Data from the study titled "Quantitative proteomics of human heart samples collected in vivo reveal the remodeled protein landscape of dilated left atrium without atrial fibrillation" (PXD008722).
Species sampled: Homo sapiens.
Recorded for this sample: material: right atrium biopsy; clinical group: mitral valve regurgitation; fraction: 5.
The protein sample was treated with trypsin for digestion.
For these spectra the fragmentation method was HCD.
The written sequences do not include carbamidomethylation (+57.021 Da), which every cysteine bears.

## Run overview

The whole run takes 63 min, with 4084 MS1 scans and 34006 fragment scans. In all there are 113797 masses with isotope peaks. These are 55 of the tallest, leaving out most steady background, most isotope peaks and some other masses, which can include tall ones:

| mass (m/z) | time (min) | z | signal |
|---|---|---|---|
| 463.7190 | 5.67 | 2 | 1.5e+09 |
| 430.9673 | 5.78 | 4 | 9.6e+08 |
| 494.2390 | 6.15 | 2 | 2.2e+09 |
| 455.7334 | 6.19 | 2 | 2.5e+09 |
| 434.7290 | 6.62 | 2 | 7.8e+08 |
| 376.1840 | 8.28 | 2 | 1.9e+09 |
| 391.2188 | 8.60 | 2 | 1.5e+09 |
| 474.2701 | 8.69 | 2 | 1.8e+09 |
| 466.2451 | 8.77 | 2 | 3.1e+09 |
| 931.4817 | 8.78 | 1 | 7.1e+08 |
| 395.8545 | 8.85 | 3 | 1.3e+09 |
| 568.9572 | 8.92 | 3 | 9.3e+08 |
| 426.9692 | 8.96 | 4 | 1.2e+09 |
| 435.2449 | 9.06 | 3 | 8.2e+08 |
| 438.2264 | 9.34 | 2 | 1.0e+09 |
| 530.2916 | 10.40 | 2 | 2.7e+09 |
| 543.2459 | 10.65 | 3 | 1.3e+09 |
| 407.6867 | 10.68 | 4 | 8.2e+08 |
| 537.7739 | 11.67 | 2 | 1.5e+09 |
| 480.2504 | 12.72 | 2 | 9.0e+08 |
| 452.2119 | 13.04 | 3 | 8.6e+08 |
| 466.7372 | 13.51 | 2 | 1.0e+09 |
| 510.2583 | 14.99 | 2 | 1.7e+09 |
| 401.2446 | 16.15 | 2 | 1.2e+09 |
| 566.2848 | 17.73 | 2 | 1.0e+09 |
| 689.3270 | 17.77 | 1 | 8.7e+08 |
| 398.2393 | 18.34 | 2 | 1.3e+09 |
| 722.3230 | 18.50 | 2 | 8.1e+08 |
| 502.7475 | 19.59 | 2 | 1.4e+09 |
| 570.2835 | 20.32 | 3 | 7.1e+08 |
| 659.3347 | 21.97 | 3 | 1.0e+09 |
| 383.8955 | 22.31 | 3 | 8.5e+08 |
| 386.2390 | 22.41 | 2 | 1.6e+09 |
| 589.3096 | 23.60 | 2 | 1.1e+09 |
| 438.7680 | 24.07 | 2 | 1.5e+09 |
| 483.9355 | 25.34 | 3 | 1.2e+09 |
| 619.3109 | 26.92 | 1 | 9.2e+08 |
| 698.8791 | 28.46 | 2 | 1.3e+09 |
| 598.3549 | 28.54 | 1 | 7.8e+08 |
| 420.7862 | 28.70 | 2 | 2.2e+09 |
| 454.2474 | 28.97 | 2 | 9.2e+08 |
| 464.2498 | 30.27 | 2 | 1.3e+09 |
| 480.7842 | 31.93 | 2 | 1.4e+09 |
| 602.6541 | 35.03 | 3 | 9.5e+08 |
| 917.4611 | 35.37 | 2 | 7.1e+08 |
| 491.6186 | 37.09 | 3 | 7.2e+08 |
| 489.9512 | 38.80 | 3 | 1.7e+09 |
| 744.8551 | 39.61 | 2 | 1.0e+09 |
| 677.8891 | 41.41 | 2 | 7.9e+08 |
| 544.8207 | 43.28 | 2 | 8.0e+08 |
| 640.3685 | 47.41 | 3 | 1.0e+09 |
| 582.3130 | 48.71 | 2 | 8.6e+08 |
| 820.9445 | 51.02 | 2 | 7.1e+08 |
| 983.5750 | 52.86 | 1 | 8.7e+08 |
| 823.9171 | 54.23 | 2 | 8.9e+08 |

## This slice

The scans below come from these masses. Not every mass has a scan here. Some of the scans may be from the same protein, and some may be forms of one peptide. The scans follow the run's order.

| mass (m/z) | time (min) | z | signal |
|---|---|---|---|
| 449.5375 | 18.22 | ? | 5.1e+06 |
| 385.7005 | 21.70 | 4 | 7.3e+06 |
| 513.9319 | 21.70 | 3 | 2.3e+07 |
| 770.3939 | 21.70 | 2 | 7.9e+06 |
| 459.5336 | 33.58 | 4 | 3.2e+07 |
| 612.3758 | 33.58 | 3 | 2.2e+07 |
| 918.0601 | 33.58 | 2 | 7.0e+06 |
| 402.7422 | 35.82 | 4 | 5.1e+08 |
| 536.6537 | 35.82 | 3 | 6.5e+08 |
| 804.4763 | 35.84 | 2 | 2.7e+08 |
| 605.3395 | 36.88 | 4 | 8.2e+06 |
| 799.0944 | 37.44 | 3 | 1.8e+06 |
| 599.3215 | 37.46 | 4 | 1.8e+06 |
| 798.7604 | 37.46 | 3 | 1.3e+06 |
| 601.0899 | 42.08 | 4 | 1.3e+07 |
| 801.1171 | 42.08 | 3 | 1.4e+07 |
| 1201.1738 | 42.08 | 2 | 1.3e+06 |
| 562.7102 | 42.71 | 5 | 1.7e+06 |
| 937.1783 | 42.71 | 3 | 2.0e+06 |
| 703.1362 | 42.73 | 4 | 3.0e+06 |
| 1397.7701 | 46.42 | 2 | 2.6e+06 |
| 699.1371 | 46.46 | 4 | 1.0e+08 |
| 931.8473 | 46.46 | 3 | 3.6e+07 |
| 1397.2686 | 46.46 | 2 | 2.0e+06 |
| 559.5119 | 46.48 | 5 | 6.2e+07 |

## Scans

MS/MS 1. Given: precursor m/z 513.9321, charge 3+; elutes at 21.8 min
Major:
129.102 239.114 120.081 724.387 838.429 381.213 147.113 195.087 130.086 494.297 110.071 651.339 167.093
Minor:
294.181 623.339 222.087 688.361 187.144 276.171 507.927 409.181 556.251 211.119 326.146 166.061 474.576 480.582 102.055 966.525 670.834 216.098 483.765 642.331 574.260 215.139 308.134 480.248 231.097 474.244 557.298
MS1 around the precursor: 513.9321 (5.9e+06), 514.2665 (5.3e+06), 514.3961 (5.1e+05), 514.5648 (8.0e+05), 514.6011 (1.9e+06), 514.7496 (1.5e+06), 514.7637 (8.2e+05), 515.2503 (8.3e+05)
Likeliest peptide: THSTFKNTEISFK 0.99
What each peak is: 147.11 [y1] | 294.18 [y2] | 381.21 [y3] | 494.30 [y4] | 623.34 [y5] | 724.39 [y6] | 838.43 [y7] | 966.53 [y8] | 483.77 [y8 2+] | 557.30 [y9 2+] | 651.34 [y11 2+] | 480.25 [y12 3+] | 239.11 [b2] | 326.15 [b3] | 574.26 [b5] | 129.10 [y1-H2O] | 130.09 [y1-NH3] | 276.17 [y2-H2O] | 642.33 [y11-H2O 2+] | 308.13 [b3-H2O] | 409.18 [b4-H2O] | 556.25 [b5-H2O] | 211.12 [a2] | 507.93 [precursor-H2O 3+] | 216.10 [int. NT] | 231.10 [int. TE] | 102.06 [imm(E)] | 110.07 [imm(H)] | 120.08 [imm(F)] | 480.58 [y12 3+ isotope]

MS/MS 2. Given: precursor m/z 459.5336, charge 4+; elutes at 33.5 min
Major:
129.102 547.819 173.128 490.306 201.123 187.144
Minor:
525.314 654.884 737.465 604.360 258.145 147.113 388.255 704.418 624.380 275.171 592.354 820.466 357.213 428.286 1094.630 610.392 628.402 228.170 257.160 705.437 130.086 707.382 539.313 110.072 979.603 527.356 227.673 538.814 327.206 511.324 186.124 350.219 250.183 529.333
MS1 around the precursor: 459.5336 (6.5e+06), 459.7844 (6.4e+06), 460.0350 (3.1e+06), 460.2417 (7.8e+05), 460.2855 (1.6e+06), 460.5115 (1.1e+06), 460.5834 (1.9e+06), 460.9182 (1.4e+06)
Likeliest peptide: VKSIVTLDGGKLVHLQK 0.99
What each peak is: 147.11 [y1] | 275.17 [y2] | 388.26 [y3] | 525.31 [y4] | 624.38 [y5] | 737.47 [y6] | 979.60 [y9] | 490.31 [y9 2+] | 327.21 [y9 3+] | 1094.63 [y10] | 547.82 [y10 2+] | 604.36 [y11 2+] | 654.88 [y12 2+] | 704.42 [y13 2+] | 228.17 [b2] | 428.29 [b4] | 527.36 [b5] | 628.40 [b6] | 129.10 [y1-H2O] | 130.09 [y1-NH3] | 257.16 [y2-H2O] | 258.15 [y2-NH3] | 538.81 [y10-H2O 2+] | 610.39 [b6-H2O] | 173.13 [int. SI-CO] | 186.12 [int. GK] | 201.12 [int. SI] | 350.22 [int. LVH] | 110.07 [imm(H)] | 539.31 [y10-H2O 2+ isotope]

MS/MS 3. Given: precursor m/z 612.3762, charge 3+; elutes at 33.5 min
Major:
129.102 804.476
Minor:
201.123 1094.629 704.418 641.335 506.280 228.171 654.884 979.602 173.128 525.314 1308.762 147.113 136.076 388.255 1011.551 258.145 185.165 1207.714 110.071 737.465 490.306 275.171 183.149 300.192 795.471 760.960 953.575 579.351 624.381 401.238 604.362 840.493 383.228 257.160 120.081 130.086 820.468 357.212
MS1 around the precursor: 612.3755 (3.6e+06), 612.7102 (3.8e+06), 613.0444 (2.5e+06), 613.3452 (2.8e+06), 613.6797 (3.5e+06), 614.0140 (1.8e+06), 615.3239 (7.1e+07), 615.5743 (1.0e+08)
Same neutral mass as scan 2, in a different charge state and at about the same time. Recurring here: that scan's y5, y6, y9, y9 2+, y10, y11 2+, y12 2+ and y13 2+.
Likeliest peptide: VKSIVTLDGGKLVHLQK 0.99
What each peak is: 147.11 [y1] | 275.17 [y2] | 388.26 [y3] | 525.31 [y4] | 624.38 [y5] | 737.47 [y6] | 979.60 [y9] | 490.31 [y9 2+] | 1094.63 [y10] | 1207.71 [y11] | 604.36 [y11 2+] | 1308.76 [y12] | 654.88 [y12 2+] | 704.42 [y13 2+] | 760.96 [y14 2+] | 804.48 [y15 2+] | 579.35 [y16 3+] | 228.17 [b2] | 129.10 [y1-H2O] | 130.09 [y1-NH3] | 257.16 [y2-H2O] | 258.15 [y2-NH3] | 795.47 [y15-H2O 2+] | 173.13 [int. SI-CO] | 201.12 [int. SI] | 300.19 [int. SIV] | 401.24 [int. SIVT] | 110.07 [imm(H)]

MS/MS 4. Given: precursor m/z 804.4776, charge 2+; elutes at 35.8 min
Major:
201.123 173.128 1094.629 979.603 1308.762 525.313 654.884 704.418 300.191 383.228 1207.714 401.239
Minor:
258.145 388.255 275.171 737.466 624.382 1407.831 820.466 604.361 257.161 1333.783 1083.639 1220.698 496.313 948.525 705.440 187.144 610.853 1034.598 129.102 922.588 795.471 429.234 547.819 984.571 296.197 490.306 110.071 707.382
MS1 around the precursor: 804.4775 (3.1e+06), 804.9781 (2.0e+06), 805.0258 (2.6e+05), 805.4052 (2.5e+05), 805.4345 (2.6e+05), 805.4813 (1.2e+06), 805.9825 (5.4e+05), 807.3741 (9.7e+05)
Compared with scan 2, the neutral mass is about 227.16 Da lighter. Shared peaks include scan 2's y6, y9, y9 2+, y10, y10 2+, y11 2+, y12 2+ and y13 2+. Shifted by that mass: that scan's b4 to 201.12 (b2 here), b5 to 300.19 (b3 here), b6 to 401.24 (b4 here).
Likeliest peptide: SIVTLDGGKLVHLQK 0.99
What each peak is: 275.17 [y2] | 388.26 [y3] | 525.31 [y4] | 624.38 [y5] | 737.47 [y6] | 922.59 [y8] | 979.60 [y9] | 490.31 [y9 2+] | 1094.63 [y10] | 547.82 [y10 2+] | 1207.71 [y11] | 604.36 [y11 2+] | 1308.76 [y12] | 654.88 [y12 2+] | 1407.83 [y13] | 704.42 [y13 2+] | 201.12 [b2] | 300.19 [b3] | 401.24 [b4] | 984.57 [b10] | 1083.64 [b11] | 1220.70 [b12] | 610.85 [b12 2+] | 1333.78 [b13] | 129.10 [y1-H2O] | 257.16 [y2-H2O] | 258.15 [y2-NH3] | 383.23 [b4-H2O] | 496.31 [b5-H2O] | 173.13 [a2] | 795.47 [precursor-H2O 2+] | 429.23 [int. VTLD] | 110.07 [imm(H)]

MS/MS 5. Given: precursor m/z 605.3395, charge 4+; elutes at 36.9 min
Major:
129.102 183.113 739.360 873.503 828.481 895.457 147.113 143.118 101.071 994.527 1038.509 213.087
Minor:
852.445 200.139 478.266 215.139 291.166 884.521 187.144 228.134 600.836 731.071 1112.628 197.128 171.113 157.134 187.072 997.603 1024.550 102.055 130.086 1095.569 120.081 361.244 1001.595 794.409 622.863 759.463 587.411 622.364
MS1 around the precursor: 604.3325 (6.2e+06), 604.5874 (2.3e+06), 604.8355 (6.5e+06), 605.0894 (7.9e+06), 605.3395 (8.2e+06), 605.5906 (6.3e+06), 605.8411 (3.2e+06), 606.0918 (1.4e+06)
Likeliest peptide: QVASM[+15.9949]TKPTTIIEKNGDILTLK with an M+1 precursor 0.90
What each peak is: 147.11 [y1] | 361.24 [y3] | 587.41 [y5] | 759.46 [y7] | 873.50 [y8] | 1001.60 [y9] | 622.36 [y11 2+] | 828.48 [y15 2+] | 228.13 [b2] | 129.10 [y1-H2O] | 130.09 [y1-NH3] | 1112.63 [y10-H2O] | 101.07 [a1] | 200.14 [a2] | 600.84 [precursor-NH3 4+] | 102.06 [imm(E)] | 622.86 [y11 2+ isotope]

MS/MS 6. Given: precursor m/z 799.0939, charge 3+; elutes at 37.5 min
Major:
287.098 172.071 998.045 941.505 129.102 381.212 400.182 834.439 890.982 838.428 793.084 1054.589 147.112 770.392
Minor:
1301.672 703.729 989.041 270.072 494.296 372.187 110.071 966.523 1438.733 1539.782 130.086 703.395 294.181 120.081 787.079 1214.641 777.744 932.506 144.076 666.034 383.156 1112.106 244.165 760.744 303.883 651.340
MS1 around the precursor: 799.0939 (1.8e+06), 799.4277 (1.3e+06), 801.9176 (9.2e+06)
Likeliest peptide: NGDILTLKTHSTFKNTEISFK with an M+1 precursor 0.99
What each peak is: 147.11 [y1] | 294.18 [y2] | 381.21 [y3] | 494.30 [y4] | 838.43 [y7] | 966.52 [y8] | 1214.64 [y10] | 1301.67 [y11] | 651.34 [y11 2+] | 1438.73 [y12] | 1539.78 [y13] | 770.39 [y13 2+] | 834.44 [y14 2+] | 890.98 [y15 2+] | 941.51 [y16 2+] | 998.05 [y17 2+] | 1054.59 [y18 2+] | 703.40 [y18 3+] | 1112.11 [y19 2+] | 760.74 [y20 3+] | 172.07 [b2] | 287.10 [b3] | 400.18 [b4] | 129.10 [y1-H2O] | 130.09 [y1-NH3] | 932.51 [y16-H2O 2+] | 989.04 [y17-H2O 2+] | 270.07 [b3-NH3] | 383.16 [b4-NH3] | 144.08 [a2] | 372.19 [a4] | 793.08 [precursor-NH3 3+] | 110.07 [imm(H)] | 120.08 [imm(F)] | 703.73 [y18 3+ isotope]

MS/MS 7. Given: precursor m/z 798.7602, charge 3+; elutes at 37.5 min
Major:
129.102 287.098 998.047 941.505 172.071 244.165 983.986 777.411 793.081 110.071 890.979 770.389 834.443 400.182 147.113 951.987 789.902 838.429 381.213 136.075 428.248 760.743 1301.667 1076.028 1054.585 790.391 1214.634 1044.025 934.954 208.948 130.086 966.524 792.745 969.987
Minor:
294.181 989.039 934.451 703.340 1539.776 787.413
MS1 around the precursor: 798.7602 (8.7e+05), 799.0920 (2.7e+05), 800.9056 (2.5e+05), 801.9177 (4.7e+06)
Compared with scan 1, this peptide measures about 854.48 Da heavier. Recurring here: that scan's y1, y2, y3, y7 and y8.
Likeliest peptide: NGDILTLKTHSTFKNTEISFK 0.99
What each peak is: 147.11 [y1] | 294.18 [y2] | 381.21 [y3] | 838.43 [y7] | 966.52 [y8] | 1214.63 [y10] | 1301.67 [y11] | 1539.78 [y13] | 770.39 [y13 2+] | 834.44 [y14 2+] | 890.98 [y15 2+] | 941.51 [y16 2+] | 998.05 [y17 2+] | 1054.59 [y18 2+] | 760.74 [y20 3+] | 172.07 [b2] | 287.10 [b3] | 400.18 [b4] | 428.25 [b8 2+] | 129.10 [y1-H2O] | 130.09 [y1-NH3] | 989.04 [y17-H2O 2+] | 793.08 [precursor-NH3 3+] | 110.07 [imm(H)]

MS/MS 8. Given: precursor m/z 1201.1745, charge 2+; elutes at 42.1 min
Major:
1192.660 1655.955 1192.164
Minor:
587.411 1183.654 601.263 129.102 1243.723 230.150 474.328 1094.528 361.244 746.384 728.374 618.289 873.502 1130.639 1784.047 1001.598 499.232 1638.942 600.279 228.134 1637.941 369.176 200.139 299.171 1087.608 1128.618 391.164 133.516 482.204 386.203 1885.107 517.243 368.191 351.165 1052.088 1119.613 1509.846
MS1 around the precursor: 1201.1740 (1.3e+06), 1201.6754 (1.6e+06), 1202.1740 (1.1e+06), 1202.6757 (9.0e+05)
Likeliest peptide: QVASMTKPTTIIEKNGDILTLK 0.99
What each peak is: 361.24 [y3] | 474.33 [y4] | 587.41 [y5] | 873.50 [y8] | 1001.60 [y9] | 1130.64 [y10] | 1243.72 [y11] | 1655.96 [y15] | 1784.05 [y16] | 1885.11 [y17] | 1052.09 [y19 2+] | 1087.61 [y20 2+] | 228.13 [b2] | 299.17 [b3] | 386.20 [b4] | 517.24 [b5] | 618.29 [b6] | 746.38 [b7] | 129.10 [y1-H2O] | 1637.94 [y15-H2O] | 1638.94 [y15-NH3] | 1128.62 [y21-NH3 2+] | 368.19 [b4-H2O] | 369.18 [b4-NH3] | 499.23 [b5-H2O] | 600.28 [b6-H2O] | 601.26 [b6-NH3] | 728.37 [b7-H2O] | 1119.61 [b21-NH3 2+] | 200.14 [a2] | 1192.16 [precursor-H2O 2+] | 1192.66 [precursor-NH3 2+] | 230.15 [int. TK] | 391.16 [int. ASMT]

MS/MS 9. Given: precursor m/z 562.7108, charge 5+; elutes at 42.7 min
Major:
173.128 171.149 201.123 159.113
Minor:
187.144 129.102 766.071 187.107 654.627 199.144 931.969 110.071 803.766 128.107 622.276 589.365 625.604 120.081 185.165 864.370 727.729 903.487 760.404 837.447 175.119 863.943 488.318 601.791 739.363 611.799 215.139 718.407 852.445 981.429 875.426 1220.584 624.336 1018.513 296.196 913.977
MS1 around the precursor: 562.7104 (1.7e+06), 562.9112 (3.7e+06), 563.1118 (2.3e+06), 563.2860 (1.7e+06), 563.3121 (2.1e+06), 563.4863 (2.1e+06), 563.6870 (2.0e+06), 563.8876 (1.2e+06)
Likeliest peptide: SIVTLDGGKLVHLQKW[+15.9949]DGQETTLVR 0.90
What each peak is: 175.12 [y1] | 488.32 [y4] | 589.37 [y5] | 718.41 [y6] | 903.49 [y8] | 1018.51 [y9] | 1220.58 [y10] | 863.94 [y14 2+] | 727.73 [y19 3+] | 766.07 [y20 3+] | 803.77 [y21 3+] | 837.45 [y22 3+] | 201.12 [b2] | 601.79 [y10-H2O 2+] | 173.13 [a2] | 187.14 [int. TL-CO] | 215.14 [int. TL] | 110.07 [imm(H)]

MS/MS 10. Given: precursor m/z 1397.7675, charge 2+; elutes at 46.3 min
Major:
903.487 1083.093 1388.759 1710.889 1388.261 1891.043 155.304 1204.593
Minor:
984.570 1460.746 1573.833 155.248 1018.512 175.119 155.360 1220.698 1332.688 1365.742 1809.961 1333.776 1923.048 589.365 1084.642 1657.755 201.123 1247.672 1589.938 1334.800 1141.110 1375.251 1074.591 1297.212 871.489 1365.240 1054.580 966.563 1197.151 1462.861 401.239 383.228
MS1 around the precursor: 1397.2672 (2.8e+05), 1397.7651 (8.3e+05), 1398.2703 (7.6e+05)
Likeliest peptide: SIVTLDGGKLVHLQKWDGQETTLVR with an M+1 precursor 0.99
What each peak is: 175.12 [y1] | 589.37 [y5] | 903.49 [y8] | 1018.51 [y9] | 1204.59 [y10] | 1332.69 [y11] | 1460.75 [y12] | 1573.83 [y13] | 1710.89 [y14] | 1809.96 [y15] | 1923.05 [y16] | 1054.58 [y18 2+] | 1083.09 [y19 2+] | 1197.15 [y21 2+] | 1247.67 [y22 2+] | 1297.21 [y23 2+] | 201.12 [b2] | 401.24 [b4] | 871.49 [b9] | 984.57 [b10] | 1220.70 [b12] | 1333.78 [b13] | 1589.94 [b15] | 1891.04 [b17] | 383.23 [b4-H2O] | 966.56 [b10-H2O] | 1388.26 [precursor-H2O 2+] | 1388.76 [precursor-NH3 2+]

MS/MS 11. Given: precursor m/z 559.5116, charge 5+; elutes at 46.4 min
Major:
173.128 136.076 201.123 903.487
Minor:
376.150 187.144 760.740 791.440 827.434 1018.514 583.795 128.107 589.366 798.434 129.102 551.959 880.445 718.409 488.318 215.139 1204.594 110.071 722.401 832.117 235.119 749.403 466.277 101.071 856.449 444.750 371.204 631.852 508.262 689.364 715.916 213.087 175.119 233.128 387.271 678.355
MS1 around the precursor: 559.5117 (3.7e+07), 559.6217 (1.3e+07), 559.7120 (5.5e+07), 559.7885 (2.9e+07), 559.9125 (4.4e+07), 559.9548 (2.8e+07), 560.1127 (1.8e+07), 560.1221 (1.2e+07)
Against scan 9, this peptide measures about 16.00 Da lighter. Shared peaks include that scan's b2, y1, y4, y5, y6, y8 and y9. Moved by the same mass, divided by the ion's charge: scan 9's y10 to 1204.59, y19 3+ to 722.40, y20 3+ to 760.74, y21 3+ to 798.43, y22 3+ to 832.12.
Likeliest peptide: SIVTLDGGKLVHLQKWDGQETTLVR 0.99
What each peak is: 175.12 [y1] | 387.27 [y3] | 488.32 [y4] | 589.37 [y5] | 718.41 [y6] | 903.49 [y8] | 1018.51 [y9] | 1204.59 [y10] | 722.40 [y19 3+] | 760.74 [y20 3+] | 798.43 [y21 3+] | 832.12 [y22 3+] | 201.12 [b2] | 173.13 [a2] | 187.14 [int. TL-CO] | 215.14 [int. TL] | 101.07 [imm(Q)] | 110.07 [imm(H)]

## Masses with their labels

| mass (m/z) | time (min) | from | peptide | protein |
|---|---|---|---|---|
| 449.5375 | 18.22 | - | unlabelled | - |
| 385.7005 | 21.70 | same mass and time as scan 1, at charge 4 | THSTFKNTEISFK | FABP3 |
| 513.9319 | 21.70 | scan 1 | THSTFKNTEISFK | FABP3 |
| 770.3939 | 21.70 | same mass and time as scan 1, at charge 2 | THSTFKNTEISFK | FABP3 |
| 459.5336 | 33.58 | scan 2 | VKSIVTLDGGKLVHLQK | FABP3 |
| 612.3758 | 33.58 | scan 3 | VKSIVTLDGGKLVHLQK | FABP3 |
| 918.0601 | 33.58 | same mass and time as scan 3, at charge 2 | VKSIVTLDGGKLVHLQK | FABP3 |
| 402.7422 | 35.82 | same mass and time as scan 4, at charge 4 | SIVTLDGGKLVHLQK | FABP3 |
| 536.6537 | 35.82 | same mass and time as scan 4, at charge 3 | SIVTLDGGKLVHLQK | FABP3 |
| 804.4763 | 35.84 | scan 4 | SIVTLDGGKLVHLQK | FABP3 |
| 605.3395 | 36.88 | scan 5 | QVASM[+15.9949]TKPTTIIEKNGDILTLK with an M+1 precursor | FABP3 |
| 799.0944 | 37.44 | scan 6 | NGDILTLKTHSTFKNTEISFK with an M+1 precursor | FABP3 |
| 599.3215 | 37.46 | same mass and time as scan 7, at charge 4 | NGDILTLKTHSTFKNTEISFK | FABP3 |
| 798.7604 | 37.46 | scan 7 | NGDILTLKTHSTFKNTEISFK | FABP3 |
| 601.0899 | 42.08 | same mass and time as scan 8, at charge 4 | QVASMTKPTTIIEKNGDILTLK | FABP3 |
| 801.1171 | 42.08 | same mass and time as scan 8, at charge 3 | QVASMTKPTTIIEKNGDILTLK | FABP3 |
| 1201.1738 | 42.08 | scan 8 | QVASMTKPTTIIEKNGDILTLK | FABP3 |
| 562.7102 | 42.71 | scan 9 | SIVTLDGGKLVHLQKW[+15.9949]DGQETTLVR | FABP3 |
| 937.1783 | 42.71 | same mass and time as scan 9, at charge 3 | SIVTLDGGKLVHLQKW[+15.9949]DGQETTLVR | FABP3 |
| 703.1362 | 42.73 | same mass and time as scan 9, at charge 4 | SIVTLDGGKLVHLQKW[+15.9949]DGQETTLVR | FABP3 |
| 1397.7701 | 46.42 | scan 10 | SIVTLDGGKLVHLQKWDGQETTLVR with an M+1 precursor | FABP3 |
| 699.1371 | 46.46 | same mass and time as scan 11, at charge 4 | SIVTLDGGKLVHLQKWDGQETTLVR | FABP3 |
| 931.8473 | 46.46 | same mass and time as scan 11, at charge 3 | SIVTLDGGKLVHLQKWDGQETTLVR | FABP3 |
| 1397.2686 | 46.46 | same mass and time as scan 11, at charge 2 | SIVTLDGGKLVHLQKWDGQETTLVR | FABP3 |
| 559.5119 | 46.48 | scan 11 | SIVTLDGGKLVHLQKWDGQETTLVR | FABP3 |

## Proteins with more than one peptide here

- Scans 1, 2, 3, 4, 5, 6, 7, 8, 9, 10 and 11: 6 peptides of Fatty acid-binding protein, heart (FABP3, P05413). These scans cover residues 32-66 and 81-107 of its 133 residues.